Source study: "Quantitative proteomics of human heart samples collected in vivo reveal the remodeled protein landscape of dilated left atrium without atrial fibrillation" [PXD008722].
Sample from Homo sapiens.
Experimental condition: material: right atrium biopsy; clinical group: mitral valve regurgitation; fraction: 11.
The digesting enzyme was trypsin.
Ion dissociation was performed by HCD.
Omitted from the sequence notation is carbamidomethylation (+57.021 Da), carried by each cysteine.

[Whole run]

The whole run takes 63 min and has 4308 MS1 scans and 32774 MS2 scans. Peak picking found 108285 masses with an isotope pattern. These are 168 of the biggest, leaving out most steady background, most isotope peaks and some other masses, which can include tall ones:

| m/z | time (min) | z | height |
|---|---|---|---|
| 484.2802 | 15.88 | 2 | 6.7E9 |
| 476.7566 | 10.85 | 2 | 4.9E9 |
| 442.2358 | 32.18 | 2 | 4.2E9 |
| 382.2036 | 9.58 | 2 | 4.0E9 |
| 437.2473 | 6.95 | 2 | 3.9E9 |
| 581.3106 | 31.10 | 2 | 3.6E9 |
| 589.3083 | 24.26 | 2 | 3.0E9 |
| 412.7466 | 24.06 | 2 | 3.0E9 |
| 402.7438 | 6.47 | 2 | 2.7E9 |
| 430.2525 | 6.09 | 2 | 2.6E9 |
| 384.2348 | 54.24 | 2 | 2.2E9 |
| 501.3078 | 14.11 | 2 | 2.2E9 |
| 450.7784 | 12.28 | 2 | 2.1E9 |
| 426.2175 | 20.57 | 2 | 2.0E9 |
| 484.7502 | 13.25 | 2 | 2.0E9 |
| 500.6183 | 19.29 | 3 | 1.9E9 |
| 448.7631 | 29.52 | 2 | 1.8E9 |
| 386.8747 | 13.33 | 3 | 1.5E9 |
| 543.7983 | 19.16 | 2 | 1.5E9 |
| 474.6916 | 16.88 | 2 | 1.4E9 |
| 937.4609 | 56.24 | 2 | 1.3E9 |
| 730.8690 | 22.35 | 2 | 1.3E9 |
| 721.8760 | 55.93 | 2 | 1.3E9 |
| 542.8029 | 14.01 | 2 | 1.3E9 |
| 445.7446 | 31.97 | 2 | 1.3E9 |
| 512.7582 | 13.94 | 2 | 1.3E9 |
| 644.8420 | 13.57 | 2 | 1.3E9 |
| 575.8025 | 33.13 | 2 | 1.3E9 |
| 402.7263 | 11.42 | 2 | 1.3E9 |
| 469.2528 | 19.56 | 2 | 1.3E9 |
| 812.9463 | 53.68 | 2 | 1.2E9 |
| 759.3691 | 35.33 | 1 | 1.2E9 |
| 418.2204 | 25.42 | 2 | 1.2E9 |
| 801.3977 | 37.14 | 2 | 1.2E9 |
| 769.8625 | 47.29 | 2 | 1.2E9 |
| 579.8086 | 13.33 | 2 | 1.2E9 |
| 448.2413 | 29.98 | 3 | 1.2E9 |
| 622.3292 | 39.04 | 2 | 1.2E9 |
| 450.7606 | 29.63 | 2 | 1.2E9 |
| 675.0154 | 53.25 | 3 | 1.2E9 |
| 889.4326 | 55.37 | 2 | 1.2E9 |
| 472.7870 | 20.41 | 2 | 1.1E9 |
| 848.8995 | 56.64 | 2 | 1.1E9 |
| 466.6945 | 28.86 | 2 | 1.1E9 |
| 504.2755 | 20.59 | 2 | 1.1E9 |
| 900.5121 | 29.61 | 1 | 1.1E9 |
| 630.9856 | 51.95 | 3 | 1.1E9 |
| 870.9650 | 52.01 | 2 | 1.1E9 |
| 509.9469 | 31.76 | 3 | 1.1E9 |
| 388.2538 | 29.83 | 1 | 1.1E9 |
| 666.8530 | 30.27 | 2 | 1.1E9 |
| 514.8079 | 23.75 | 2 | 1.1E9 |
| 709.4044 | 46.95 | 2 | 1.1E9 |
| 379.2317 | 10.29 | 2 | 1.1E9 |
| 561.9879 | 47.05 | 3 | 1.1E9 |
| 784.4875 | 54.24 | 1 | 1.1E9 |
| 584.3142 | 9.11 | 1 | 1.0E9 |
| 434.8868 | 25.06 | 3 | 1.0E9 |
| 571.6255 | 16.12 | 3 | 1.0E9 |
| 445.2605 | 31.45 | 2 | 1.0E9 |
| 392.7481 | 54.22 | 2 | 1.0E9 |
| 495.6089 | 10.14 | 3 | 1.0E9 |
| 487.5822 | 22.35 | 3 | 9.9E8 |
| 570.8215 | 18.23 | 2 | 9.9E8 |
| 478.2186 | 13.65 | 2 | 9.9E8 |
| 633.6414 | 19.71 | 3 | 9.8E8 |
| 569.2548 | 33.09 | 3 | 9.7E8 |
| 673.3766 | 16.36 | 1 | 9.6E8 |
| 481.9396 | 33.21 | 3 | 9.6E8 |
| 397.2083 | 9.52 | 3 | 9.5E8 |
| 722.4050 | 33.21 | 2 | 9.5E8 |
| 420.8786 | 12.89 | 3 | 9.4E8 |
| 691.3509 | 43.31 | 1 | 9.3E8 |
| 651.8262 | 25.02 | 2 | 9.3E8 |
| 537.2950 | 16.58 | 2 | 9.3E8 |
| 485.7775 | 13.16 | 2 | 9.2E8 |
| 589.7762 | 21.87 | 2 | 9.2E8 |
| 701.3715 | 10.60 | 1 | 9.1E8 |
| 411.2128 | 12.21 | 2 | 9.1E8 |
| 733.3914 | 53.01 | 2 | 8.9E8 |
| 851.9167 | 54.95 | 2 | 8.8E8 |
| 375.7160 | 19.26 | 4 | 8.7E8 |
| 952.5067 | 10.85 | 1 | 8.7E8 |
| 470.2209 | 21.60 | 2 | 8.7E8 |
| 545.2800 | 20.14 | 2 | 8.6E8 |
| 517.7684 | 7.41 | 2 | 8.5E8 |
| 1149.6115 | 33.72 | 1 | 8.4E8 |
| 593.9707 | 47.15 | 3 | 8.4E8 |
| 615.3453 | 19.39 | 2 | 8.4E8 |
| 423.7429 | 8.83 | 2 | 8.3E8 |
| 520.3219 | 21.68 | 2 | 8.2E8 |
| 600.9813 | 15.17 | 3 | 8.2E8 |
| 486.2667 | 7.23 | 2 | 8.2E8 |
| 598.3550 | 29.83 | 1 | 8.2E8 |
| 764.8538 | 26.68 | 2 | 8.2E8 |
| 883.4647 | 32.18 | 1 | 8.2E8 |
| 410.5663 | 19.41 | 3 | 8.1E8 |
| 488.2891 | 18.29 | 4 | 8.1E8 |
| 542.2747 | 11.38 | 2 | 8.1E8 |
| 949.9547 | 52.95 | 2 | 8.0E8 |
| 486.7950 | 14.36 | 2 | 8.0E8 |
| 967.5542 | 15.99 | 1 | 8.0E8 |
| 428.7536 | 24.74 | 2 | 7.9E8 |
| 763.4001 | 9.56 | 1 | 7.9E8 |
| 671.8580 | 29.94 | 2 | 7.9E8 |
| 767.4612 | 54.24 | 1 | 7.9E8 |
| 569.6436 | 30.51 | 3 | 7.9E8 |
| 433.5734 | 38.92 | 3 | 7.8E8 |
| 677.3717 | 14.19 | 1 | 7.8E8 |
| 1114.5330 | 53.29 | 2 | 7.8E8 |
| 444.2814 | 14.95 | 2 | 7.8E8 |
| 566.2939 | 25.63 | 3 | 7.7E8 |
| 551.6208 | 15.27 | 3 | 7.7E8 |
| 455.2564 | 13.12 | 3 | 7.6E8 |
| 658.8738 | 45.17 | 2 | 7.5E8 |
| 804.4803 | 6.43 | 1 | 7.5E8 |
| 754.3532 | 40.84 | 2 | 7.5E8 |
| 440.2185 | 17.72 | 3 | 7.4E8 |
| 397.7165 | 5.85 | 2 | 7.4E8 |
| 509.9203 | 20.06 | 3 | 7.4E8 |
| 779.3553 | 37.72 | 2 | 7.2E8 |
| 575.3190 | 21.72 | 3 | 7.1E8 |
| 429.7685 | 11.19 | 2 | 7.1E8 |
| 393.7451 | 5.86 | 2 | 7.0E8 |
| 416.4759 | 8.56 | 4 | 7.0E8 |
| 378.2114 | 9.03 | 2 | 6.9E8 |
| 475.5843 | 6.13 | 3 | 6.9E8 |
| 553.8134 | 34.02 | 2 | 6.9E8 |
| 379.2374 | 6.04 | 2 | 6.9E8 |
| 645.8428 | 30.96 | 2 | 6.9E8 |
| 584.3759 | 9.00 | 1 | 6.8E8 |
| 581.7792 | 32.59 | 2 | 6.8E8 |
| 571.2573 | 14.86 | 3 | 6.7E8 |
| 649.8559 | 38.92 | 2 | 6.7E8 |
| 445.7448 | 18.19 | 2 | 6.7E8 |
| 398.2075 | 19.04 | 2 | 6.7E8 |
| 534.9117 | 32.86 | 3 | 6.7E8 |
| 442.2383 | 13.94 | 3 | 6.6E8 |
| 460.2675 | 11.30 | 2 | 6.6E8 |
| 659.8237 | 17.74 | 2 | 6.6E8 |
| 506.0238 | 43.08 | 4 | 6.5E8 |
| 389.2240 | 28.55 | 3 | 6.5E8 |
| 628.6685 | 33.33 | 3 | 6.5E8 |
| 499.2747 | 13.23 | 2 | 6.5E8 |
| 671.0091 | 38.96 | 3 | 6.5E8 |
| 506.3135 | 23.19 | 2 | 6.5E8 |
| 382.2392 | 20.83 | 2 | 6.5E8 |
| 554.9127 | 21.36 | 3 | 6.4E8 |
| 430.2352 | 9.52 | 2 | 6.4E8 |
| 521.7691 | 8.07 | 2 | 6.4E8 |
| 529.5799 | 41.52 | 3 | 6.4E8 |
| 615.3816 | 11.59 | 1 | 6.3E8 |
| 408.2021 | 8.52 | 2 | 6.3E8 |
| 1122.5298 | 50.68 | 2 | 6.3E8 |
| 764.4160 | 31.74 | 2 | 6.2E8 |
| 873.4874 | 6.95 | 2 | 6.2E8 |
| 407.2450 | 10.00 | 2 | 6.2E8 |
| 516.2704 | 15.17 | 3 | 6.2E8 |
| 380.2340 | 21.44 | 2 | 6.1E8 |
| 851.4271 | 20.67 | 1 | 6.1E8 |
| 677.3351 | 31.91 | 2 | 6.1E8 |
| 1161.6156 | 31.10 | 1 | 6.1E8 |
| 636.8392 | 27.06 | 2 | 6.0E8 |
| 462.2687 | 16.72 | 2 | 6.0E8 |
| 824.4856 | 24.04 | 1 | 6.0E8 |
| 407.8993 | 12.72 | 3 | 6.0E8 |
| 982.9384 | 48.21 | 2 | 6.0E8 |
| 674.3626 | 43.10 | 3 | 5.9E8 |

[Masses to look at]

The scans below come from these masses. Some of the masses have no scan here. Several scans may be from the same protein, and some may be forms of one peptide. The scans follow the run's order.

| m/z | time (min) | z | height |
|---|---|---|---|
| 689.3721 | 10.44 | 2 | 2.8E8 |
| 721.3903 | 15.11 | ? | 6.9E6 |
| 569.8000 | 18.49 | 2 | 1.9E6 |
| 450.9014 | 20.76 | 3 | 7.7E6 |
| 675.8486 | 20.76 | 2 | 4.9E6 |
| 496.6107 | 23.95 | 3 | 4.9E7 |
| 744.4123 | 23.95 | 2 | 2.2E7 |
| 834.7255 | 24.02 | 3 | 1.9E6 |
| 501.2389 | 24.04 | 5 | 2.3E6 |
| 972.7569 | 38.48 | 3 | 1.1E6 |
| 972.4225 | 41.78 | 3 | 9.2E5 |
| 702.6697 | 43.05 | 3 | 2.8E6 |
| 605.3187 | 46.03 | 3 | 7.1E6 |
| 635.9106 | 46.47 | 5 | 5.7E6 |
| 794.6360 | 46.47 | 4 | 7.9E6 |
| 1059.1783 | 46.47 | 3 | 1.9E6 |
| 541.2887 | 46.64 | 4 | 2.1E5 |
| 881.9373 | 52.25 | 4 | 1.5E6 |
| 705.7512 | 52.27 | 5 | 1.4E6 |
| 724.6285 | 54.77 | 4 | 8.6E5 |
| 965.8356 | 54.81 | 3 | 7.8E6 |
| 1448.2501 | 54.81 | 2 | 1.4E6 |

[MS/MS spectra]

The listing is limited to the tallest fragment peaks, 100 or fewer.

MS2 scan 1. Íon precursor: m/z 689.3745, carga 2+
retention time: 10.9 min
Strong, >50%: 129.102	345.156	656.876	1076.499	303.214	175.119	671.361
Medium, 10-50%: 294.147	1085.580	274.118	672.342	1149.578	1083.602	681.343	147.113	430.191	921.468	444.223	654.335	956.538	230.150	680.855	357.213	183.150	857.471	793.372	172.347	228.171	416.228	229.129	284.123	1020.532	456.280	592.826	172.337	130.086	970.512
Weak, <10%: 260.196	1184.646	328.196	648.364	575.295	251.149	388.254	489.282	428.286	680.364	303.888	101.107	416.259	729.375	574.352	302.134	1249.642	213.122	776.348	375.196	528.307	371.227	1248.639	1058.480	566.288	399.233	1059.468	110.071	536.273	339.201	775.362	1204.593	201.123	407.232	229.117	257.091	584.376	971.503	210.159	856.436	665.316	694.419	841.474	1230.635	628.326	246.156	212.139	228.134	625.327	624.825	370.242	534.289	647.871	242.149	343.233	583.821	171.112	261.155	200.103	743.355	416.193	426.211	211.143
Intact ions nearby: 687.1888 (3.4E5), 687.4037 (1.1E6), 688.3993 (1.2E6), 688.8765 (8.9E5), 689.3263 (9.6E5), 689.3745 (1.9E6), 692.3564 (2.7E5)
Fragment matches: 101.107 = a1; 129.102 = y1-H2O; 130.086 = y1-NH3; 147.113 = y1; 210.159 = b2-H2O; 211.143 = b2-NH3; 228.171 = b2; 230.150 = y2-CH4SO; 294.147 = y2; 339.201 = b3-H2O; 343.233 = y3-CH4SO; 357.213 = b3; 407.232 = y3; 428.286 = a4; 456.280 = b4; 536.273 = y4; 566.288 = y9-H2O^2+; 575.295 = y9^2+; 584.376 = b5; 592.826 = y10-CH4SO^2+; 624.825 = y10^2+; 625.327 = y10^2+ 13C; 656.876 = precursor-CH4SO^2+; 665.316 = y5; 680.364 = precursor-NH3^2+; 694.419 = b6-H2O; 729.375 = y6-CH4SO; 775.362 = y6-H2O; 776.348 = y6-NH3; 793.372 = y6; 841.474 = b7; 857.471 = y7-CH4SO; 921.468 = y7; 956.538 = y8-CH4SO; 970.512 = b8; 1020.532 = y8; 1083.602 = b9; 1085.580 = y9-CH4SO; 1149.578 = y9; 1184.646 = y10-CH4SO; 1230.635 = b10; 1248.639 = y10; 1249.642 = y10 13C
Candidates:
  KVEVKQEEIM(ox)K at M+1: 90%

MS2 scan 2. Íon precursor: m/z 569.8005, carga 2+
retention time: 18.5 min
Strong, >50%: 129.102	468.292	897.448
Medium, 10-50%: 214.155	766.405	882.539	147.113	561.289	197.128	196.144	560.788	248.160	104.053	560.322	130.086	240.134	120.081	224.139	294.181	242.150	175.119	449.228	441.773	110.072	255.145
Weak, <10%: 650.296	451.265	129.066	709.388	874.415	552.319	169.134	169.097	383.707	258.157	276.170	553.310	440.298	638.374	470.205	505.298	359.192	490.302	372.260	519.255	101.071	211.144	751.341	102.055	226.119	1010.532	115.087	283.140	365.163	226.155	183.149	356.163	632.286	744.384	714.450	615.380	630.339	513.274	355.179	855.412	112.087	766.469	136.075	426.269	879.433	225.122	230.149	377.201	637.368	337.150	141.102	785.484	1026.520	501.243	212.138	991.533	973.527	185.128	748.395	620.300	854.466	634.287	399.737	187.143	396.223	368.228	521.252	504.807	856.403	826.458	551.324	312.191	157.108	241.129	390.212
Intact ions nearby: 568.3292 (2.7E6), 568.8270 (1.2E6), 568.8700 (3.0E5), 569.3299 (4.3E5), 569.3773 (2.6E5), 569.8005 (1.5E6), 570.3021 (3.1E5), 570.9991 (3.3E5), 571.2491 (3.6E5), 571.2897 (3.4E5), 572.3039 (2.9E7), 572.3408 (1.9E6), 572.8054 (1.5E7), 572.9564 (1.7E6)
Fragment matches: 101.071 = a1; 102.055 = E immonium; 104.053 = M immonium; 120.081 = F immonium; 129.102 = y1-H2O; 130.086 = y1-NH3; 147.113 = y1; 214.155 = a2; 224.139 = b2-H2O; 225.122 = b2-NH3; 230.149 = y2-H2O; 242.150 = b2; 248.160 = y2; 276.170 = internal FK; 355.179 = b3-H2O; 356.163 = b3-NH3; 359.192 = y3-H2O; 377.201 = y3; 383.707 = y7^2+; 390.212 = internal GGFK; 449.228 = y8^2+; 470.205 = b5-NH3; 505.298 = y4; 561.289 = precursor-NH3^2+; 709.388 = y6; 744.384 = b7-H2O; 748.395 = y7-H2O; 766.405 = y7; 874.415 = b8-NH3; 879.433 = y8-H2O; 897.448 = y8; 1010.532 = y9
Candidates:
  QIMGGFKETK: 99%

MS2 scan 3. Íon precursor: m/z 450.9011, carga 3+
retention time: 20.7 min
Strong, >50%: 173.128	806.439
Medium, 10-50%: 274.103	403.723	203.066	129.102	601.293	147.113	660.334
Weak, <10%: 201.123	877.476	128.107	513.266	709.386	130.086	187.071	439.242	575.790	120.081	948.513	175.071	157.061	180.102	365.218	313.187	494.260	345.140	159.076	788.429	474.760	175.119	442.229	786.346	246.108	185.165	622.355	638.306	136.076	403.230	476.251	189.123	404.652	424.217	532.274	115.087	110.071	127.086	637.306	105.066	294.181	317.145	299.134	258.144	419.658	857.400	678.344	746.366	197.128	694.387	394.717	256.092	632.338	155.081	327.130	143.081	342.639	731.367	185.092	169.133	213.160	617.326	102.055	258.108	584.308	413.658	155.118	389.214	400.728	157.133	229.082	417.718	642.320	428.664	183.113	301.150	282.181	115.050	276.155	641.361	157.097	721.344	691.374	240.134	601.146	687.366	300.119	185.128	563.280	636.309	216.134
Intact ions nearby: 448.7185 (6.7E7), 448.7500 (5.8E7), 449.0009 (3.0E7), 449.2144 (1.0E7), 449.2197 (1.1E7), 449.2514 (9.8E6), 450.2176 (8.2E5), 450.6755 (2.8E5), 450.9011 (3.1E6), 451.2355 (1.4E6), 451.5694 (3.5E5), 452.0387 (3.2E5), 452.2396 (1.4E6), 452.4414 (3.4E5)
Fragment matches: 102.055 = E immonium; 115.087 = internal AA-CO; 120.081 = F immonium; 129.102 = y1-H2O; 130.086 = y1-NH3; 143.081 = internal AA; 147.113 = y1; 157.097 = internal PS-CO; 159.076 = internal N(deam)A-CO; 173.128 = a2; 175.071 = internal SN(deam)-CO; 183.113 = y3^2+; 185.092 = internal PS; 187.071 = internal N(deam)A; 201.123 = b2; 203.066 = internal SN(deam); 216.134 = internal SK; 240.134 = internal AAP; 256.092 = internal SN(deam)A-H2O; 258.108 = internal N(deam)AA; 258.144 = internal KE; 274.103 = internal SN(deam)A; 294.181 = y2; 313.187 = internal PSK; 345.140 = internal SN(deam)AA; 365.218 = y3; 394.717 = y7-H2O^2+; 403.723 = y7^2+; 439.242 = y8^2+; 442.229 = internal PSKE; 474.760 = y9^2+; 476.251 = y4-H2O; 494.260 = y4; 513.266 = internal PSKEA; 532.274 = y10^2+; 575.790 = y11^2+; 622.355 = y5; 660.334 = internal PSKEAF; 691.374 = y6-H2O; 709.386 = y6; 788.429 = y7-H2O; 806.439 = y7; 877.476 = y8; 948.513 = y9
Candidates:
  SISN(deam)AAPSKEAFK: 99%

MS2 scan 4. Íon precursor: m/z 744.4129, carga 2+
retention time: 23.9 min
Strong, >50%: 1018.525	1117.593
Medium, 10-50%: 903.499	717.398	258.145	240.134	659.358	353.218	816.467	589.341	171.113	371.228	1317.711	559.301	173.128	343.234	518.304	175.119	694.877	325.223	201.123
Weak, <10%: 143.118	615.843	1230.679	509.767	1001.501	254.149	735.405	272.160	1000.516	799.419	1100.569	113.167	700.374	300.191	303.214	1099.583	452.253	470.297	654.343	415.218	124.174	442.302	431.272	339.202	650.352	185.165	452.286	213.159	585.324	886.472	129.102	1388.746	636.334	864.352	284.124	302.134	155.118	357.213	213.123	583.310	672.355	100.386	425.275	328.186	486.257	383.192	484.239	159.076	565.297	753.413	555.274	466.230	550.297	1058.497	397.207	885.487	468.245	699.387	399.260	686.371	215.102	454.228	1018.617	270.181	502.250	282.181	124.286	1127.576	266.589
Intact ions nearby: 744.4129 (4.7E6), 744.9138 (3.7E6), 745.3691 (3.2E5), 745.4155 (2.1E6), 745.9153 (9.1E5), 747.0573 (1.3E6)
Fragment matches: 143.118 = a2; 159.076 = internal AS; 171.113 = b2; 173.128 = internal SI-CO; 175.119 = y1; 185.165 = internal IV-CO; 201.123 = internal SI; 213.159 = internal IV; 215.102 = internal VD; 240.134 = b3-H2O; 254.149 = internal ASI-H2O; 258.145 = b3; 272.160 = internal ASI; 282.181 = internal SIV-H2O; 284.124 = internal VDS-H2O; 300.191 = internal SIV; 302.134 = internal VDS; 303.214 = y2; 328.186 = internal IVD; 343.234 = a4; 353.218 = b4-H2O; 371.228 = b4; 415.218 = internal SIVD; 431.272 = y3; 442.302 = a5; 452.253 = y8^2+; 452.286 = b5-H2O; 470.297 = b5; 509.767 = y9^2+; 518.304 = y4; 550.297 = y10-H2O^2+; 559.301 = y10^2+; 585.324 = b6; 589.341 = y5; 615.843 = y11^2+; 650.352 = y12-H2O^2+; 654.343 = b7-H2O; 659.358 = y12^2+; 672.355 = b7; 686.371 = y13-NH3^2+; 694.877 = y13^2+; 699.387 = y6-H2O; 700.374 = y6-NH3; 717.398 = y6; 735.405 = precursor-H2O^2+; 753.413 = b8-H2O; 816.467 = y7; 885.487 = y8-H2O; 886.472 = y8-NH3; 903.499 = y8; 1000.516 = y9-H2O; 1001.501 = y9-NH3; 1018.525 = y9; 1099.583 = y10-H2O; 1100.569 = y10-NH3; 1117.593 = y10; 1230.679 = y11; 1317.711 = y12; 1388.746 = y13
Candidates:
  VASIVDSVQASQKR: 99%

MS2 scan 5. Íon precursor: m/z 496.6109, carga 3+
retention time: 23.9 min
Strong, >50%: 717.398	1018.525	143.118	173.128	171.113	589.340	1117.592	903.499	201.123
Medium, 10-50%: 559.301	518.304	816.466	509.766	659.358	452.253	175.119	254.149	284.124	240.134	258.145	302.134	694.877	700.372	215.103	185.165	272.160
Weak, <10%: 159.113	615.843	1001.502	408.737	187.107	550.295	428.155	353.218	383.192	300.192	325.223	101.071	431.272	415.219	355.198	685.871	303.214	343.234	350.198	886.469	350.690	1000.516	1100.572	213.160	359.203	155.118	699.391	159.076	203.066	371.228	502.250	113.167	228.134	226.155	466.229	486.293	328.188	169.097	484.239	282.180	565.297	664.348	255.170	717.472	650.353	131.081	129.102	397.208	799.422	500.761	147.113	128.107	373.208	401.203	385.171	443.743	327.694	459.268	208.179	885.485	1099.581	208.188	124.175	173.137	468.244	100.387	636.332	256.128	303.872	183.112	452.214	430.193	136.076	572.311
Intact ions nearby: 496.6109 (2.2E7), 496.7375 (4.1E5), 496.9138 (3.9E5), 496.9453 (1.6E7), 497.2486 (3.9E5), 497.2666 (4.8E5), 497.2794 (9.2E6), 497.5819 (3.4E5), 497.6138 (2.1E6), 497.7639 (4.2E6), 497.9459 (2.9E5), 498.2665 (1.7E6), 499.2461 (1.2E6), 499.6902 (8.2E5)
Same neutral mass as scan 4, in a different charge state and at about the same time. Recurring here: scan 4's y8^2+, y9, y9^2+, y10, y10^2+, y11^2+, y12^2+ and y13^2+.
Fragment matches: 101.071 = Q immonium; 131.081 = internal AS-CO; 143.118 = a2; 159.076 = internal AS; 159.113 = internal SV-CO; 169.097 = internal SV-H2O; 171.113 = b2; 173.128 = internal SI-CO; 175.119 = y1; 183.112 = internal SI-H2O; 185.165 = internal IV-CO; 187.107 = internal SV; 201.123 = internal SI; 203.066 = internal DS; 213.160 = internal IV; 215.103 = internal VD; 228.134 = internal VQ; 240.134 = b3-H2O; 254.149 = internal ASI-H2O; 258.145 = b3; 272.160 = internal ASI; 282.180 = internal SIV-H2O; 284.124 = internal VDS-H2O; 300.192 = internal SIV; 302.134 = internal VDS; 303.214 = y2; 328.188 = internal IVD; 343.234 = a4; 350.198 = y6-H2O^2+; 350.690 = y6-NH3^2+; 353.218 = b4-H2O; 359.203 = y6^2+; 371.228 = b4; 401.203 = internal VDSV; 408.737 = y7^2+; 415.219 = internal SIVD; 430.193 = internal DSVQ; 431.272 = y3; 443.743 = y8-NH3^2+; 452.253 = y8^2+; 500.761 = y9-H2O^2+; 509.766 = y9^2+; 518.304 = y4; 550.295 = y10-H2O^2+; 559.301 = y10^2+; 572.311 = y5-NH3; 589.340 = y5; 615.843 = y11^2+; 650.353 = y12-H2O^2+; 659.358 = y12^2+; 685.871 = y13-H2O^2+; 694.877 = y13^2+; 699.391 = y6-H2O; 700.372 = y6-NH3; 717.398 = y6; 816.466 = y7; 885.485 = y8-H2O; 886.469 = y8-NH3; 903.499 = y8; 1000.516 = y9-H2O; 1001.502 = y9-NH3; 1018.525 = y9; 1099.581 = y10-H2O; 1100.572 = y10-NH3; 1117.592 = y10
Candidates:
  VASIVDSVQASQKR: 99%

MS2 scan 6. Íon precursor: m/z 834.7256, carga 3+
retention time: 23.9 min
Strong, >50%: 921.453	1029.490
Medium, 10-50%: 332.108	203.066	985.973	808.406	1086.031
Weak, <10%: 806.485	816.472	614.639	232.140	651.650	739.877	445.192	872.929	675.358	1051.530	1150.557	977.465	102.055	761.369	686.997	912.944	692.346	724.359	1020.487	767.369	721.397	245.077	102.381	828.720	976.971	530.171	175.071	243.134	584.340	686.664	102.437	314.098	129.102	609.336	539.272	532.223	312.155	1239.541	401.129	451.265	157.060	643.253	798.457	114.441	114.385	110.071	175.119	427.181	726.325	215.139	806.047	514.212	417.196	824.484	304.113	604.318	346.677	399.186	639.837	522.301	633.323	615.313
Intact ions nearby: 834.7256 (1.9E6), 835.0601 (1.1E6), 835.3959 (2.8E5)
Fragment matches: 102.055 = E immonium; 110.071 = H immonium; 175.071 = a2; 175.119 = y1; 203.066 = b2; 215.139 = internal EL-CO; 232.140 = y2; 243.134 = internal EL; 245.077 = internal DE; 304.113 = a3; 314.098 = b3-H2O; 332.108 = b3; 346.677 = y6^2+; 417.196 = a4; 427.181 = b4-H2O; 445.192 = b4; 514.212 = b5-H2O; 532.223 = b5; 604.318 = y10^2+; 639.837 = y11^2+; 643.253 = b6-H2O; 675.358 = y12^2+; 692.346 = y6; 724.359 = y19^3+; 726.325 = b13^2+; 739.877 = y13^2+; 767.369 = y20^3+; 808.406 = y14^2+; 828.720 = precursor-H2O^3+; 872.929 = y15^2+; 912.944 = y16-NH3^2+; 921.453 = y16^2+; 976.971 = y17-H2O^2+; 977.465 = y17-NH3^2+; 985.973 = y17^2+; 1020.487 = y18-H2O^2+; 1029.490 = y18^2+; 1051.530 = y9; 1086.031 = y19^2+; 1150.557 = y20^2+
Candidates:
  SDELSEPEHEAARPVYPPHEGR: 99%

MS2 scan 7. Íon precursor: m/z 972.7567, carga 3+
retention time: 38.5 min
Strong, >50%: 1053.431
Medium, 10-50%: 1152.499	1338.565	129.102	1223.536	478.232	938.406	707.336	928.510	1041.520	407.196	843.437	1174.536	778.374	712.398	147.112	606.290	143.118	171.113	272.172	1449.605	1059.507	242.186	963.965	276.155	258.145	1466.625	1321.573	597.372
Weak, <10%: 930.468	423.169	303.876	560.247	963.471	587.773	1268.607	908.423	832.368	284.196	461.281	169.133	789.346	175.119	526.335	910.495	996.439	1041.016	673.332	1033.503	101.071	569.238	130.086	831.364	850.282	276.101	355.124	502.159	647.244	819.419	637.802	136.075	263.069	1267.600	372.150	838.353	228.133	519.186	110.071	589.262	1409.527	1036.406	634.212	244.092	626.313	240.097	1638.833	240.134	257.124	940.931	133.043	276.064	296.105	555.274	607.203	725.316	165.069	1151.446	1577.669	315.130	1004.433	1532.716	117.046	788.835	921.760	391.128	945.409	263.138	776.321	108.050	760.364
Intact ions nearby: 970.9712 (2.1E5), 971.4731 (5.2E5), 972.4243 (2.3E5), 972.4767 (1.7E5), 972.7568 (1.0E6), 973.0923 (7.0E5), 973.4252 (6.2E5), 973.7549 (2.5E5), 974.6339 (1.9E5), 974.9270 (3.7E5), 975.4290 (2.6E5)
Fragment matches: 101.071 = Q immonium; 129.102 = y1-H2O; 130.086 = y1-NH3; 133.043 = C(cam) immonium; 143.118 = a2; 147.112 = y1; 171.113 = b2; 242.186 = internal IK; 244.092 = internal QD; 257.124 = internal QQ; 258.145 = y2-H2O; 263.069 = internal DM(ox); 276.064 = internal DC; 276.101 = internal M(ox)Q; 276.155 = y2; 284.196 = b3; 315.130 = internal QDA; 372.150 = internal QQD; 391.128 = internal DM(ox)Q; 407.196 = y3; 478.232 = y4; 519.186 = internal DM(ox)QQ; 526.335 = b5; 587.773 = b11^2+; 589.262 = y5-NH3; 597.372 = b6; 606.290 = y5; 707.336 = y6; 712.398 = b7; 725.316 = b13^2+; 760.364 = y7-H2O; 778.374 = y7; 788.835 = y14-H2O^2+; 789.346 = b14^2+; 838.353 = b15-NH3^2+; 843.437 = b8; 930.468 = b9; 938.406 = y8; 1036.406 = y9-NH3; 1053.431 = y9; 1059.507 = b10; 1152.499 = y10; 1174.536 = b11; 1223.536 = y11; 1321.573 = b12; 1338.565 = y12; 1449.605 = y13-NH3; 1466.625 = y13
Candidates:
  AVIKNADMSEDM(ox)QQDAVDCATQAMEK at M+1: 99%

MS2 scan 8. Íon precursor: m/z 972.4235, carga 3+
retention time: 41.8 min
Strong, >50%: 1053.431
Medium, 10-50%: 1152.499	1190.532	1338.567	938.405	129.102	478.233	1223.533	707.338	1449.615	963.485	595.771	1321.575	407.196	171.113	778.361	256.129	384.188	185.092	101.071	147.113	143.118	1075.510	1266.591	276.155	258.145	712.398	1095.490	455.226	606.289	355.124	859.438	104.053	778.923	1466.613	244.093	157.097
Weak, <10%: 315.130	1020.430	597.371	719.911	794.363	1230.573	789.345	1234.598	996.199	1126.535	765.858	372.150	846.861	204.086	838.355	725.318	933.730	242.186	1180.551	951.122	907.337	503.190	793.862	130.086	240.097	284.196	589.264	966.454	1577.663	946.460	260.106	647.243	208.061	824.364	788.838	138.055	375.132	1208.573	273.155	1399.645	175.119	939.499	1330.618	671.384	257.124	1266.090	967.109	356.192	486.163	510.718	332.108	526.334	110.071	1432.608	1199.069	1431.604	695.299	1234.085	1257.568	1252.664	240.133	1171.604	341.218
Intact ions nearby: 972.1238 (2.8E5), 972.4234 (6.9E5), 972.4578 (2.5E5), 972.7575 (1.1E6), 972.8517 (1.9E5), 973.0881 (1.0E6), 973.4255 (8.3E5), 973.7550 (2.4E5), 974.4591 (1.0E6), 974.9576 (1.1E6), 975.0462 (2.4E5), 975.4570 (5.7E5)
Fragment matches: 101.071 = Q immonium; 104.053 = M immonium; 129.102 = y1-H2O; 130.086 = y1-NH3; 143.118 = a2; 147.113 = y1; 171.113 = b2; 242.186 = internal IK; 244.093 = internal QD; 257.124 = internal QQ; 258.145 = y2-H2O; 260.106 = internal MQ; 276.155 = y2; 284.196 = b3; 315.130 = internal QDA; 332.108 = internal SED; 372.150 = internal QQD; 375.132 = internal DMQ; 407.196 = y3; 478.233 = y4; 503.190 = internal DMQQ; 526.334 = b5; 589.264 = y5-NH3; 595.771 = b11^2+; 597.371 = b6; 606.289 = y5; 707.338 = y6; 712.398 = b7; 725.318 = b13^2+; 788.838 = y14-H2O^2+; 789.345 = b14^2+; 838.355 = b15-NH3^2+; 846.861 = b15^2+; 859.438 = b8; 938.405 = y8; 946.460 = b9; 1053.431 = y9; 1075.510 = b10; 1126.535 = b11-CH4SO; 1152.499 = y10; 1190.532 = b11; 1223.533 = y11; 1257.568 = b12-CH4SO; 1321.575 = b12; 1338.567 = y12; 1432.608 = b13-NH3; 1466.613 = y13
Candidates:
  AVIKNADM(ox)SEDMQQDAVDCATQAMEK: 99%

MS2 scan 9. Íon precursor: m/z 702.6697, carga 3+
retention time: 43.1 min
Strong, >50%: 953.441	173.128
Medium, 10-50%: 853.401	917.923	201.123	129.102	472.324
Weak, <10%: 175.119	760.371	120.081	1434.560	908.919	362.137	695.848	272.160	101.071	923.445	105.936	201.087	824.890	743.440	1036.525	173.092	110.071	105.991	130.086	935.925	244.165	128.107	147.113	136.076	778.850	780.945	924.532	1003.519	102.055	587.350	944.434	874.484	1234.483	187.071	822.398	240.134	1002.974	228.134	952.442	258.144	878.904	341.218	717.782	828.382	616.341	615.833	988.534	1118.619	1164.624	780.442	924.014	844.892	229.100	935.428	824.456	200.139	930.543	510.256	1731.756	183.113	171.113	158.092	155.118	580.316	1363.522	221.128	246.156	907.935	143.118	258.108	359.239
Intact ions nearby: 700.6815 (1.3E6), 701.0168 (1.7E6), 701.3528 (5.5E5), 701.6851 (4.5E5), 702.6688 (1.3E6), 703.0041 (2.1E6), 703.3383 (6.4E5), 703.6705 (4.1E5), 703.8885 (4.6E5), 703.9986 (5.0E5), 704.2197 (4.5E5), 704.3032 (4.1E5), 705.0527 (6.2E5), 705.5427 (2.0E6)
Fragment matches: 102.055 = E immonium; 143.118 = internal VA-CO; 158.092 = y1-NH3; 171.113 = internal VA; 173.092 = internal AE-CO; 173.128 = a2; 175.119 = y1; 183.113 = b2-H2O; 187.071 = internal EG; 201.087 = internal AE; 201.123 = b2; 244.165 = a3; 246.156 = y2; 258.108 = internal AEG; 272.160 = b3; 359.239 = y3; 472.324 = y4; 580.316 = y10^2+; 587.350 = y5; 615.833 = y11^2+; 695.848 = y12^2+; 743.440 = y7; 760.371 = y13^2+; 824.890 = y14^2+; 844.892 = y15-NH3^2+; 853.401 = y15^2+; 874.484 = y8; 908.919 = y16-H2O^2+; 917.923 = y16^2+; 944.434 = y17-H2O^2+; 953.441 = y17^2+; 1002.974 = y18^2+; 1003.519 = y9
Candidates:
  TVAEGEECAREMGVDIIAR: 99%

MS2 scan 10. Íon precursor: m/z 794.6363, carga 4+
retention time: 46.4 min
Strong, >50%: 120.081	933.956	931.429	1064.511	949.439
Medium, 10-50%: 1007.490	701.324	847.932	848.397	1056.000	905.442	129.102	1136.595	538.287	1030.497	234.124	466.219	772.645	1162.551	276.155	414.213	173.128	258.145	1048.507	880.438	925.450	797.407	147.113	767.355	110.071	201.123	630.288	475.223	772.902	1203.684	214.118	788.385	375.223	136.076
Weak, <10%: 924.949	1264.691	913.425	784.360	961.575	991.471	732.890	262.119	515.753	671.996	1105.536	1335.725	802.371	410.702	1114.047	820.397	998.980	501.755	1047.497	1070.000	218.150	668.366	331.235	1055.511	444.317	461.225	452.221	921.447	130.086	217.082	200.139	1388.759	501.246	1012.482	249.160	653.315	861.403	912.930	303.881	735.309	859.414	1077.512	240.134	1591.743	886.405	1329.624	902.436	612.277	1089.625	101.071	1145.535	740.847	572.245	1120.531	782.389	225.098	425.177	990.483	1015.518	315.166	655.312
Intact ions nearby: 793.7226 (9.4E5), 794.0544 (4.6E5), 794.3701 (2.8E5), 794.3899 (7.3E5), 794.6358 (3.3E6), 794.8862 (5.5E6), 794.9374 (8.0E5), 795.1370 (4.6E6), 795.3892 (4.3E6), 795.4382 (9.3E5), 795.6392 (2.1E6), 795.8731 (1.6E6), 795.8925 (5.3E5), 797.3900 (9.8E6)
Fragment matches: 101.071 = Q immonium; 110.071 = H immonium; 120.081 = F immonium; 129.102 = y1-H2O; 130.086 = y1-NH3; 136.076 = Y immonium; 147.113 = y1; 200.139 = internal AK; 214.118 = internal VN; 217.082 = internal SE; 225.098 = internal HS; 234.124 = internal NF-CO; 249.160 = a2; 258.145 = y2-H2O; 262.119 = internal NF; 276.155 = y2; 315.166 = internal TVN; 375.223 = y3; 414.213 = b3; 425.177 = internal HSEA; 466.219 = b8-H2O^2+; 475.223 = b8^2+; 501.246 = b4; 515.753 = b9-H2O^2+; 538.287 = y4; 612.277 = b5-H2O; 630.288 = b5; 653.315 = y5; 655.312 = b11^2+; 668.366 = y11^2+; 671.996 = y17^3+; 701.324 = b6; 732.890 = y12^2+; 767.355 = y6; 797.407 = y13^2+; 820.397 = a7; 847.932 = y14^2+; 848.397 = b7; 880.438 = y7; 905.442 = y15^2+; 921.447 = y24^3+; 924.949 = y16-H2O^2+; 925.450 = y16-NH3^2+; 931.429 = b8-H2O; 933.956 = y16^2+; 949.439 = b8; 990.483 = y8-H2O; 991.471 = y8-NH3; 998.980 = y17-NH3^2+; 1007.490 = y17^2+; 1030.497 = b9-H2O; 1048.507 = b9; 1055.511 = y18-H2O^2+; 1056.000 = y18-NH3^2+; 1064.511 = y18^2+; 1105.536 = y19-NH3^2+; 1114.047 = y19^2+; 1136.595 = y9; 1145.535 = b10-NH3; 1162.551 = b10; 1264.691 = y10; 1329.624 = y23-NH3^2+; 1335.725 = y11
Candidates:
  LYHSEAFTVNFGDTEEAKKQINDYVEK: 99%
Apparently also in the isolation window: VTGQNQEQFLLLAK (2+), giving 201.123 = b2; 218.150 = y2; 331.235 = y3; 444.317 = y4; 961.575 = y8; 1089.625 = y9; 1388.759 = y12

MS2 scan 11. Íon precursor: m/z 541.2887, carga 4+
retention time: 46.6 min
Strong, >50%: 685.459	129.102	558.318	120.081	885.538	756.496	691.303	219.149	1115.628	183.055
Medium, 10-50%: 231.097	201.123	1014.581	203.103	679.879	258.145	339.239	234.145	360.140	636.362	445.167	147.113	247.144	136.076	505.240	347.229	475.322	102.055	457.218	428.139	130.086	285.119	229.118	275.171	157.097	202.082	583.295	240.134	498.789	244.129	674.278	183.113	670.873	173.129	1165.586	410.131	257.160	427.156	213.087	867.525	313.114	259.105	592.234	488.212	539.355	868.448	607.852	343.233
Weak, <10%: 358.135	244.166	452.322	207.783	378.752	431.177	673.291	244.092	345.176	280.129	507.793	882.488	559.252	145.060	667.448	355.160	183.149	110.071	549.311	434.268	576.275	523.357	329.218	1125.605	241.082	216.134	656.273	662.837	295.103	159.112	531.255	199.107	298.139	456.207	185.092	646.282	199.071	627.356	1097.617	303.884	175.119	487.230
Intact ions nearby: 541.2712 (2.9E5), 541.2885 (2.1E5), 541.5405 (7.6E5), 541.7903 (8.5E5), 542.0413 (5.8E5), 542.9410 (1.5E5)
Fragment matches: 102.055 = E immonium; 120.081 = F immonium; 129.102 = y1-H2O; 130.086 = y1-NH3; 145.060 = internal SG; 147.113 = y1; 157.097 = internal GV; 159.112 = y4^3+; 173.129 = internal LS-CO; 183.113 = internal LS-H2O; 201.123 = internal LS; 202.082 = internal SN; 203.103 = internal TE-CO; 213.087 = internal TE-H2O; 216.134 = y2-H2O; 219.149 = a2; 229.118 = internal DL; 231.097 = internal TE; 234.145 = y2; 240.134 = internal LSG-H2O; 244.092 = internal GAD; 244.129 = internal SGV; 247.144 = b2; 258.145 = internal LSG; 259.105 = internal SNG; 280.129 = internal EAP-H2O; 298.139 = internal EAP; 329.218 = y3-H2O; 339.239 = internal PLK; 343.233 = y6^2+; 345.176 = internal SGVT; 347.229 = y3; 358.135 = internal NGAD; 360.140 = internal TEE; 378.752 = y7^2+; 431.177 = internal TEEA; 434.268 = y8-H2O^2+; 452.322 = internal PLKL; 475.322 = y4; 487.230 = b5-H2O; 488.212 = b5-NH3; 498.789 = y9-H2O^2+; 505.240 = b5; 507.793 = y9^2+; 539.355 = internal PLKLS; 549.311 = y10-H2O^2+; 558.318 = y10^2+; 559.252 = b6-NH3; 576.275 = b6; 607.852 = y11^2+; 627.356 = y12-H2O^2+; 636.362 = y12^2+; 667.448 = y6-H2O; 670.873 = y13-H2O^2+; 673.291 = b7-H2O; 674.278 = b7-NH3; 679.879 = y13^2+; 685.459 = y6; 691.303 = b7; 756.496 = y7; 867.525 = y8-H2O; 885.538 = y8; 1014.581 = y9; 1097.617 = y10-H2O; 1115.628 = y10
Candidates:
  VFSNGADLSGVTEEAPLKLSK: 99%

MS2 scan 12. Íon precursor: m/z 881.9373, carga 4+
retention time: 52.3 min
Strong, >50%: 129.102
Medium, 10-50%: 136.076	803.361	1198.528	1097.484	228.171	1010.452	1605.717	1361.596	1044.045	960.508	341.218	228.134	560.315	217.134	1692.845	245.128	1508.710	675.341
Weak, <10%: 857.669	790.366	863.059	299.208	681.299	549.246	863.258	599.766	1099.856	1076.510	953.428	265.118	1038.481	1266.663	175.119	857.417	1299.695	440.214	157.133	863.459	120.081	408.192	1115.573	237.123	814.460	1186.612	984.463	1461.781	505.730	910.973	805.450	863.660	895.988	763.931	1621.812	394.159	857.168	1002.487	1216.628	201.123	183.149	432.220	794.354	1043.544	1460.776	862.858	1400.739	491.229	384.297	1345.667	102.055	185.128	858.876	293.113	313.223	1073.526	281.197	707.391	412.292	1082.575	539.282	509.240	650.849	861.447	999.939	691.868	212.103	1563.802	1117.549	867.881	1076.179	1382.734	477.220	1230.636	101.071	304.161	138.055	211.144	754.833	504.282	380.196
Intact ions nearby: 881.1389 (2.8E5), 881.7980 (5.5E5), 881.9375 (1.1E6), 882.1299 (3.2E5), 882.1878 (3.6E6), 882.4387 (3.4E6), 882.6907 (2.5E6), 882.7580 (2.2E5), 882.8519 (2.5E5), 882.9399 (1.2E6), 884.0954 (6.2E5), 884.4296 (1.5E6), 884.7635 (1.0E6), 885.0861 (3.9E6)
Fragment matches: 101.071 = Q immonium; 102.055 = E immonium; 120.081 = F immonium; 136.076 = Y immonium; 157.133 = internal AI-CO; 175.119 = y1; 185.128 = internal AI; 211.144 = b2-NH3; 217.134 = internal PF-CO; 228.171 = b2; 237.123 = internal TY-CO; 245.128 = internal PF; 265.118 = internal TY; 281.197 = b3-H2O; 293.113 = internal YE; 299.208 = b3; 304.161 = y2; 313.223 = internal KAI; 384.297 = a4; 394.159 = internal TYE; 408.192 = internal PFY; 412.292 = b4; 432.220 = y3; 477.220 = y7^2+; 505.730 = y8^2+; 509.240 = internal PFYT; 549.246 = y9^2+; 560.315 = y4; 599.766 = y10^2+; 650.849 = b11^2+; 675.341 = y5; 681.299 = y11^2+; 707.391 = b12^2+; 754.833 = y12^2+; 763.931 = b13^2+; 790.366 = y6; 794.354 = y13-H2O^2+; 803.361 = y13^2+; 805.450 = b14-H2O^2+; 814.460 = b14^2+; 857.168 = y28^4+; 857.417 = y28^4+ 13C; 857.669 = y28^4+ 13C2; 858.876 = y14-H2O^2+; 867.881 = y14^2+; 895.988 = b15^2+; 953.428 = y7; 960.508 = b16^2+; 999.939 = y16^2+; 1010.452 = y8; 1038.481 = y25^3+; 1076.179 = y26^3+; 1076.510 = y26^3+ 13C; 1082.575 = b18^2+; 1097.484 = y9; 1099.856 = y27^3+; 1117.549 = b28^3+; 1198.528 = y10; 1361.596 = y11; 1605.717 = y13
Candidates:
  VKAIYDIERPDLITYEPFYTSGYDDKQER: 99%

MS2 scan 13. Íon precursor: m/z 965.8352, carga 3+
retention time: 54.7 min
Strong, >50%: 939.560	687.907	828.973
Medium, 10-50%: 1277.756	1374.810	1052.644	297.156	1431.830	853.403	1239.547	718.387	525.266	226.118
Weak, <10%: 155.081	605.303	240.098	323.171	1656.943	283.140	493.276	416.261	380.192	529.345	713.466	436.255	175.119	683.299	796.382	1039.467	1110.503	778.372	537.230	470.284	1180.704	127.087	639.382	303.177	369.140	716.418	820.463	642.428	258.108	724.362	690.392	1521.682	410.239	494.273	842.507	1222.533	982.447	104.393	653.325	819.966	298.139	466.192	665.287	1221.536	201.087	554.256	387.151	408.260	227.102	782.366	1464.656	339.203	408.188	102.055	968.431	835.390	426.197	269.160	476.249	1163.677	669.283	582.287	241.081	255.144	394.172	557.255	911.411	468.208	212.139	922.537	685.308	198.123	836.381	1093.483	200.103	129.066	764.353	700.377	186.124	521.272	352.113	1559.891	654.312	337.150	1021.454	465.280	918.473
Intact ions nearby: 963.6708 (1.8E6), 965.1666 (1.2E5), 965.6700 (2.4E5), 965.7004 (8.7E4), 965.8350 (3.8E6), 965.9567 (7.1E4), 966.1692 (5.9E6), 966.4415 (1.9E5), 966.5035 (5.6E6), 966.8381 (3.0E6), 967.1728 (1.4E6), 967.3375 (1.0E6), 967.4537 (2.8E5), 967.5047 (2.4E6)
Fragment matches: 102.055 = a1; 127.087 = internal PG-CO; 129.066 = internal GA; 155.081 = internal PG; 175.119 = y1; 198.123 = internal PQ-CO; 200.103 = internal AQ; 201.087 = internal AE; 226.118 = internal PQ; 227.102 = internal EP; 240.098 = b2-H2O; 241.081 = b2-NH3; 258.108 = b2; 283.140 = internal PGAG; 297.156 = internal PAQ; 298.139 = internal EPA; 303.177 = y2; 323.171 = internal PPQ; 339.203 = internal PQL; 369.140 = b3-H2O; 380.192 = internal GPPQ; 387.151 = b3; 410.239 = internal PAQL; 416.261 = y3; 426.197 = internal QEPA; 436.255 = internal PPQL; 466.192 = b4-H2O; 470.284 = y8^2+; 525.266 = internal PAQLN(deam); 529.345 = y4; 537.230 = b5-H2O; 582.287 = internal PAQLN(deam)G; 639.382 = y11^2+; 642.428 = y5; 665.287 = b6-H2O; 683.299 = b6; 687.907 = y12^2+; 713.466 = y6; 716.418 = y13^2+; 778.372 = b7-H2O; 796.382 = b7; 819.966 = y16-H2O^2+; 820.463 = y16-NH3^2+; 828.973 = y16^2+; 842.507 = y7; 911.411 = b8; 922.537 = y8-NH3; 939.560 = y8; 968.431 = b9; 1021.454 = b10-H2O; 1039.467 = b10; 1052.644 = y9; 1093.483 = b11-NH3; 1110.503 = b11; 1163.677 = y10-NH3; 1180.704 = y10; 1221.536 = b12-H2O; 1222.533 = b12-H2O 13C; 1239.547 = b12; 1277.756 = y11; 1374.810 = y12; 1431.830 = y13; 1464.656 = b15; 1521.682 = b16; 1559.891 = y15; 1656.943 = y16
Candidates:
  EQEPAQLN(deam)GAAEPGAGPPQLPEALLLQR: 99%

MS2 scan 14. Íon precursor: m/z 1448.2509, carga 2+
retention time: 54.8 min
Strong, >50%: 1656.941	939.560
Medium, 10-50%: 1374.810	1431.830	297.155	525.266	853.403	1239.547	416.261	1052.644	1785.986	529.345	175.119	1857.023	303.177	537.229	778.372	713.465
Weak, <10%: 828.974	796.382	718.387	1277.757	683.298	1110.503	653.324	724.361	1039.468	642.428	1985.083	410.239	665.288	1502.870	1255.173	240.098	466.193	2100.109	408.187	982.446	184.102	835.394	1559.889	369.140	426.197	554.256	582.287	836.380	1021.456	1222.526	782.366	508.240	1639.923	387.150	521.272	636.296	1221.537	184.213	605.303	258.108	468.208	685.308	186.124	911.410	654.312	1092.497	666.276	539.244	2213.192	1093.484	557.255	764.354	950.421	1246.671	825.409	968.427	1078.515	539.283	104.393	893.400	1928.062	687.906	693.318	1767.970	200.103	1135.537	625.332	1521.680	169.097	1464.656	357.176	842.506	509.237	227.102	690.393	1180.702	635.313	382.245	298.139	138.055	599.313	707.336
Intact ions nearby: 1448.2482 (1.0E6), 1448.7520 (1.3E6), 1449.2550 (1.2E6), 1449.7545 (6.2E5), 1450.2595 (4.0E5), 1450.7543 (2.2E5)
Same neutral mass as scan 13, in a different charge state and at about the same time. Recurring here: that scan's y9, y10, y11, y12, y13, y15, y16 and y16^2+.
Fragment matches: 169.097 = internal PA; 175.119 = y1; 200.103 = internal AQ; 227.102 = internal EP; 240.098 = b2-H2O; 258.108 = b2; 297.155 = internal PAQ; 298.139 = internal EPA; 303.177 = y2; 357.176 = internal QLN(deam); 369.140 = b3-H2O; 387.150 = b3; 410.239 = internal PAQL; 416.261 = y3; 426.197 = internal QEPA; 466.193 = b4-H2O; 525.266 = internal PAQLN(deam); 529.345 = y4; 537.229 = b5-H2O; 582.287 = internal PAQLN(deam)G; 642.428 = y5; 665.288 = b6-H2O; 666.276 = b6-NH3; 683.298 = b6; 713.465 = y6; 778.372 = b7-H2O; 796.382 = b7; 828.974 = y16^2+; 842.506 = y7; 893.400 = b8-H2O; 911.410 = b8; 939.560 = y8; 950.421 = b9-H2O; 968.427 = b9; 1021.456 = b10-H2O; 1039.468 = b10; 1052.644 = y9; 1092.497 = b11-H2O; 1093.484 = b11-NH3; 1110.503 = b11; 1180.702 = y10; 1221.537 = b12-H2O; 1222.526 = b12-NH3; 1239.547 = b12; 1255.173 = y25^2+; 1277.757 = y11; 1374.810 = y12; 1431.830 = y13; 1464.656 = b15; 1502.870 = y14; 1521.680 = b16; 1559.889 = y15; 1639.923 = y16-NH3; 1656.941 = y16; 1767.970 = y17-H2O; 1785.986 = y17; 1857.023 = y18; 1928.062 = y19; 1985.083 = y20; 2100.109 = y21; 2213.192 = y22
Candidates:
  EQEPAQLN(deam)GAAEPGAGPPQLPEALLLQR: 99%

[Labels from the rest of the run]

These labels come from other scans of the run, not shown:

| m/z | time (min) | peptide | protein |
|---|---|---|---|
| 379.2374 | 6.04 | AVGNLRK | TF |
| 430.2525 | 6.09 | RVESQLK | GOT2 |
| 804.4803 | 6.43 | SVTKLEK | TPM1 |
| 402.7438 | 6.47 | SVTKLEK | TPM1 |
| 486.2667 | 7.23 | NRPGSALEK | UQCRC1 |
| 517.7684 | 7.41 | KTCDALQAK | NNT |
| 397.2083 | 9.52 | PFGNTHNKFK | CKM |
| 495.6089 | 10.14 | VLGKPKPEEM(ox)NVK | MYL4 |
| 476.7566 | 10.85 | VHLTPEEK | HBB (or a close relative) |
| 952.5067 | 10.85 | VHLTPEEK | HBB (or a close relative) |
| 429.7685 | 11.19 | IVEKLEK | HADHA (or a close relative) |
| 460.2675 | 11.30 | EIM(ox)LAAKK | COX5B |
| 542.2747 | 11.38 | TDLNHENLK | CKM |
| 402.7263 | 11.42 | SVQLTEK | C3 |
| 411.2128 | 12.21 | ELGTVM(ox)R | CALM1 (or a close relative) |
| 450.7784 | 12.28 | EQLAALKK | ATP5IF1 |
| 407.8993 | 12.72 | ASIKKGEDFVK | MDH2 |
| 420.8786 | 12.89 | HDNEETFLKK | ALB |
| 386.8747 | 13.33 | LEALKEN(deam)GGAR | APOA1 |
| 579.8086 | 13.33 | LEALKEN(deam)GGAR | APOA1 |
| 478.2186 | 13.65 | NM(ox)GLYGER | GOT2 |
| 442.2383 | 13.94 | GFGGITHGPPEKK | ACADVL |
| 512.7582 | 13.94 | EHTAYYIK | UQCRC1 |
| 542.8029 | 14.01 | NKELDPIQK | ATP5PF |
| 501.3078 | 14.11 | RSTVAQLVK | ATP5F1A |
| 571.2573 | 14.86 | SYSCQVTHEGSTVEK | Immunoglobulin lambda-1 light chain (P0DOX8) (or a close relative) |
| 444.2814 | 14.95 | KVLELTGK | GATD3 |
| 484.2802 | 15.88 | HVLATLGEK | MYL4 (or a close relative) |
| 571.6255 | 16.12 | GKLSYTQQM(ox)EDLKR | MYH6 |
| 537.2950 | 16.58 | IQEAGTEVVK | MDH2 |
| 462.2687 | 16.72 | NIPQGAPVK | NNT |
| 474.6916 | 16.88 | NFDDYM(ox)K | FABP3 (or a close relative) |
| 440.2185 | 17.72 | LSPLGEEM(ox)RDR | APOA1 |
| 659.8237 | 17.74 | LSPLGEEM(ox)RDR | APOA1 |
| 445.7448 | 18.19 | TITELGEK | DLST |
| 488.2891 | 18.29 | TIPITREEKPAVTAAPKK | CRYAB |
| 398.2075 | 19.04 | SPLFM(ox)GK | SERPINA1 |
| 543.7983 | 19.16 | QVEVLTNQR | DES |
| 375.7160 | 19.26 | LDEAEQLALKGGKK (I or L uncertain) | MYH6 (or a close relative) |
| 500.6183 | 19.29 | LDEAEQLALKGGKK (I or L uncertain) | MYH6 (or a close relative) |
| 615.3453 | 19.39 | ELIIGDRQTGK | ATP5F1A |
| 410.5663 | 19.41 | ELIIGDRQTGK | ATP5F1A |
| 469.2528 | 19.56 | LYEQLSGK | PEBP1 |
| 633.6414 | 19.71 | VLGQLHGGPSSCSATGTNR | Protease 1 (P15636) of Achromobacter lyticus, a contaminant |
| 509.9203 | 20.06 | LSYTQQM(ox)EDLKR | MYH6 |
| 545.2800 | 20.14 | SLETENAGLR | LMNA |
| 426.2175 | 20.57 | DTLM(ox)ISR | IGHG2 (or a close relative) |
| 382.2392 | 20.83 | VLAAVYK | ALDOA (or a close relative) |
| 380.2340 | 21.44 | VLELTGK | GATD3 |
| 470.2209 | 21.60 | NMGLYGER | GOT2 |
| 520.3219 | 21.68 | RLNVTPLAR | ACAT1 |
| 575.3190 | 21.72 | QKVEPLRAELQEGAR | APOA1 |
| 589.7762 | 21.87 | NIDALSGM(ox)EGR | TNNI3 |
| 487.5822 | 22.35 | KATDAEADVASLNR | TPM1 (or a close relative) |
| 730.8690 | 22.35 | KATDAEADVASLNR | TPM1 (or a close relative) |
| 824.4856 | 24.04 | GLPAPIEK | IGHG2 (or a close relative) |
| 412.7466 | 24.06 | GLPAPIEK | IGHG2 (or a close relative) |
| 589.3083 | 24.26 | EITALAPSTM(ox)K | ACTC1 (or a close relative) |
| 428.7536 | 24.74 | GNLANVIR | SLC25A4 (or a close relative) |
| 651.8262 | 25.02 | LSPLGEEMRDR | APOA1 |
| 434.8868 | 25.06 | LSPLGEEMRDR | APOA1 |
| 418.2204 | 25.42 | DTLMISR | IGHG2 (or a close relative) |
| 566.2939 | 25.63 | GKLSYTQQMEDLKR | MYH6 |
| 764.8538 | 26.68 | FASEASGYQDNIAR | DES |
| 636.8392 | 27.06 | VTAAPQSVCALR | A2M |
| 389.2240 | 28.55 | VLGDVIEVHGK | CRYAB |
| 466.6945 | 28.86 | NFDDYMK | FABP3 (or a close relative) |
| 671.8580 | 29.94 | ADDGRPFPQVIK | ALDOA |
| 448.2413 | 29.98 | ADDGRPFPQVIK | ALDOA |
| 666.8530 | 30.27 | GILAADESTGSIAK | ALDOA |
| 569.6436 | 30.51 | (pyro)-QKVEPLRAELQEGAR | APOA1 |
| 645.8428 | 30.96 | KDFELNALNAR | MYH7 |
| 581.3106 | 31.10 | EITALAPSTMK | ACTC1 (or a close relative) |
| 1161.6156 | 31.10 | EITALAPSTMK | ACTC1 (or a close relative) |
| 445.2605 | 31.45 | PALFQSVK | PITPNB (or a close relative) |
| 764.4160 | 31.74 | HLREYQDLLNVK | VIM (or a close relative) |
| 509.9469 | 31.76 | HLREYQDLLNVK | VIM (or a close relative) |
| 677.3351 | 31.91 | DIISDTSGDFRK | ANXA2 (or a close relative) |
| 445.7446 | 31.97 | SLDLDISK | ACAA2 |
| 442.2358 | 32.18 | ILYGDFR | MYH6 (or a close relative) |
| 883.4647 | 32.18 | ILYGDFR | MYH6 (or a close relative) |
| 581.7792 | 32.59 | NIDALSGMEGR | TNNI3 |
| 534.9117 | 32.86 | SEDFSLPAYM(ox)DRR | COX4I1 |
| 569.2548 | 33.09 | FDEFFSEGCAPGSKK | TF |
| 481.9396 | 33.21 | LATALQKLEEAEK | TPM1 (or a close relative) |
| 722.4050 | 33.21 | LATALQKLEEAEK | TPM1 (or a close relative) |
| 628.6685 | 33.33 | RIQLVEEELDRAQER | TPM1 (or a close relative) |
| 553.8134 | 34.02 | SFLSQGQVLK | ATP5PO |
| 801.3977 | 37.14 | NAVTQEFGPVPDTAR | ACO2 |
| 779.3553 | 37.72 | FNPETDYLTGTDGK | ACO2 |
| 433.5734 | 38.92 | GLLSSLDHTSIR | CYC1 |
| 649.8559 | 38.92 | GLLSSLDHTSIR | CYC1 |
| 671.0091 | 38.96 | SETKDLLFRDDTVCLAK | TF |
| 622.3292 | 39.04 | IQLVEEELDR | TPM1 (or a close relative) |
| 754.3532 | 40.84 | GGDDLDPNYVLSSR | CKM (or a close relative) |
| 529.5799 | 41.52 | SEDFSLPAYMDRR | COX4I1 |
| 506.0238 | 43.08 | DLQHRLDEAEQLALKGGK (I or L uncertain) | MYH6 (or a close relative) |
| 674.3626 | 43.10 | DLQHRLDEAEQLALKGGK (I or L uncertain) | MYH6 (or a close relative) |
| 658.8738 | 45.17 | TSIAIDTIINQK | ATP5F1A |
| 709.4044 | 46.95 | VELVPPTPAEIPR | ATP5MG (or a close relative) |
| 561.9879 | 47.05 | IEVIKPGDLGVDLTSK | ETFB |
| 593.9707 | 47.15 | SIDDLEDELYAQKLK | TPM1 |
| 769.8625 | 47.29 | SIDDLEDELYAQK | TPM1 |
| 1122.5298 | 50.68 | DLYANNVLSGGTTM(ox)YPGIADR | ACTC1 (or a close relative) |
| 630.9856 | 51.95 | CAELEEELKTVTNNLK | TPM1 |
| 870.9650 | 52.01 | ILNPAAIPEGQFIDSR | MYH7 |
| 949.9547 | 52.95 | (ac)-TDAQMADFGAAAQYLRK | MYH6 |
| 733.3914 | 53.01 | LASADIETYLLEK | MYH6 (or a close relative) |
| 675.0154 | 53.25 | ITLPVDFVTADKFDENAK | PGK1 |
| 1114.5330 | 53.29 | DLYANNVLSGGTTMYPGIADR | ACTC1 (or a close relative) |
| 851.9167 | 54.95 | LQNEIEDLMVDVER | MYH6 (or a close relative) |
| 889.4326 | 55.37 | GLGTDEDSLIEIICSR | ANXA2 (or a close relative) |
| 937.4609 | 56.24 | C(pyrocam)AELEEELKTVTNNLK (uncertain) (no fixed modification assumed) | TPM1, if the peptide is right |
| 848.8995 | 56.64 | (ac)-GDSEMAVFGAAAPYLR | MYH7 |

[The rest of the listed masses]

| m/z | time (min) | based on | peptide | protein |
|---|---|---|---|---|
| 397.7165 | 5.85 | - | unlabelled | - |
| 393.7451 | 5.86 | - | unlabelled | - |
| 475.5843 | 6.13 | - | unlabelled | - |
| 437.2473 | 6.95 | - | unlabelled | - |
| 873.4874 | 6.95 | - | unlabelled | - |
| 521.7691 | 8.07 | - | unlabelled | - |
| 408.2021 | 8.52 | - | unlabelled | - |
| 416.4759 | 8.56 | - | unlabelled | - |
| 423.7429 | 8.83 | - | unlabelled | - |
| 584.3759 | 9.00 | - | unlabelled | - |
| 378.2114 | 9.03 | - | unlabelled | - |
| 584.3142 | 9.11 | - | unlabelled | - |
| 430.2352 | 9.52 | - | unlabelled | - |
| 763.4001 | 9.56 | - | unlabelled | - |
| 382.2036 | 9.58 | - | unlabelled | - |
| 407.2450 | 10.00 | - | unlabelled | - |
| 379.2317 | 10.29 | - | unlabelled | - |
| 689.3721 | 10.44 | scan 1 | KVEVKQEEIM(ox)K at M+1 | CAVIN4 |
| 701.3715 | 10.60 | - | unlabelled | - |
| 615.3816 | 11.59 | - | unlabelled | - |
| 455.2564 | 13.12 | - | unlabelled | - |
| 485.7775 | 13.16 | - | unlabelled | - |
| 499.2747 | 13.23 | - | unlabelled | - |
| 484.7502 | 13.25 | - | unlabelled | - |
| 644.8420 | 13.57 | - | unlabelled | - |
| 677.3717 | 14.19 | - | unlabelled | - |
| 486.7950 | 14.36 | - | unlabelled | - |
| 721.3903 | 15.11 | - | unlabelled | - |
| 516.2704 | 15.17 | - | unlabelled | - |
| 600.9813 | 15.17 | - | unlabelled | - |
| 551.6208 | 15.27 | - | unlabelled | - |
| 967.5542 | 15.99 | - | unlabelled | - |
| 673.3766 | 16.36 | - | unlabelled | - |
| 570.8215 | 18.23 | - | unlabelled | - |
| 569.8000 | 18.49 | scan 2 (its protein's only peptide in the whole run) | QIMGGFKETK | PACSIN1 (rests on one peptide) |
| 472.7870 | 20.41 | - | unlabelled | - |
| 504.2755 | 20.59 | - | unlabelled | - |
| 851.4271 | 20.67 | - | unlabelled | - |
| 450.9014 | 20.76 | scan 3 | SISN(deam)AAPSKEAFK | CAVIN4 |
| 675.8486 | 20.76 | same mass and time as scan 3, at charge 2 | SISN(deam)AAPSKEAFK | CAVIN4 |
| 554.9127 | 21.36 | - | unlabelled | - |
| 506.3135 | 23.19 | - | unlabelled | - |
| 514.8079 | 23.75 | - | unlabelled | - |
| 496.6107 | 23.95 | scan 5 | VASIVDSVQASQKR | CAVIN4 |
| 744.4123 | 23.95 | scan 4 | VASIVDSVQASQKR | CAVIN4 |
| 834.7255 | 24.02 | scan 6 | SDELSEPEHEAARPVYPPHEGR | CAVIN4 |
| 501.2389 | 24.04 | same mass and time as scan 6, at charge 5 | SDELSEPEHEAARPVYPPHEGR | CAVIN4 |
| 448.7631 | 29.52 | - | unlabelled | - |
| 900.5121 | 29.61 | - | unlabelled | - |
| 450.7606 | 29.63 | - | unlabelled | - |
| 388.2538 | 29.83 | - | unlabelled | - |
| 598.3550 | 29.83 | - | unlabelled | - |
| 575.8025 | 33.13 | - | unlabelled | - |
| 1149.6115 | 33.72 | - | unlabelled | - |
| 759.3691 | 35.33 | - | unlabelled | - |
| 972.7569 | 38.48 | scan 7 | AVIKNADMSEDM(ox)QQDAVDCATQAMEK at M+1 | DYNLL2 |
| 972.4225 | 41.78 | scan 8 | AVIKNADM(ox)SEDMQQDAVDCATQAMEK | DYNLL2 |
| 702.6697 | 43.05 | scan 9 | TVAEGEECAREMGVDIIAR | CAVIN4 |
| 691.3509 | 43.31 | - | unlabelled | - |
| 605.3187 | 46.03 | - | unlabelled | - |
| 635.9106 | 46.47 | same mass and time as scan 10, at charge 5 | LYHSEAFTVNFGDTEEAKKQINDYVEK | SERPINA1 |
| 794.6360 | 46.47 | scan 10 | LYHSEAFTVNFGDTEEAKKQINDYVEK | SERPINA1 |
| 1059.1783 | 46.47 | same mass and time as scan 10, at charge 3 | LYHSEAFTVNFGDTEEAKKQINDYVEK | SERPINA1 |
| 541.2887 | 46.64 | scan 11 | VFSNGADLSGVTEEAPLKLSK | SERPINA1 |
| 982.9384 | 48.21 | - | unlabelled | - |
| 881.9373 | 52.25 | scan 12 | VKAIYDIERPDLITYEPFYTSGYDDKQER | ABLIM1 |
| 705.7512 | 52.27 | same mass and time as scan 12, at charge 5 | VKAIYDIERPDLITYEPFYTSGYDDKQER | ABLIM1 |
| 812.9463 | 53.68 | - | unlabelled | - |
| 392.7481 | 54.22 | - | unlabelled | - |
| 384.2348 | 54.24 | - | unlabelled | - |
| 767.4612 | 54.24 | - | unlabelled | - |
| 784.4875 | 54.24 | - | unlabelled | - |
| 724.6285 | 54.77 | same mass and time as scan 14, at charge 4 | EQEPAQLN(deam)GAAEPGAGPPQLPEALLLQR | SNTA1 |
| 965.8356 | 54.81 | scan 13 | EQEPAQLN(deam)GAAEPGAGPPQLPEALLLQR | SNTA1 |
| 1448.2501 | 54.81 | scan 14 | EQEPAQLN(deam)GAAEPGAGPPQLPEALLLQR | SNTA1 |
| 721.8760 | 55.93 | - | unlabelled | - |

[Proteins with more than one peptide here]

- Scans 1, 3, 4, 5, 6 and 9: 5 peptides of Caveolae-associated protein 4 (CAVIN4, Q5BKX8). These scans cover residues 40-53, 116-126, 258-270, 281-299 and 311-332 of its 364 residues.
- Scans 10 and 11: 2 peptides of Alpha-1-antitrypsin (SERPINA1, P01009). These scans cover residues 161-187 and 335-355 of its 418 residues.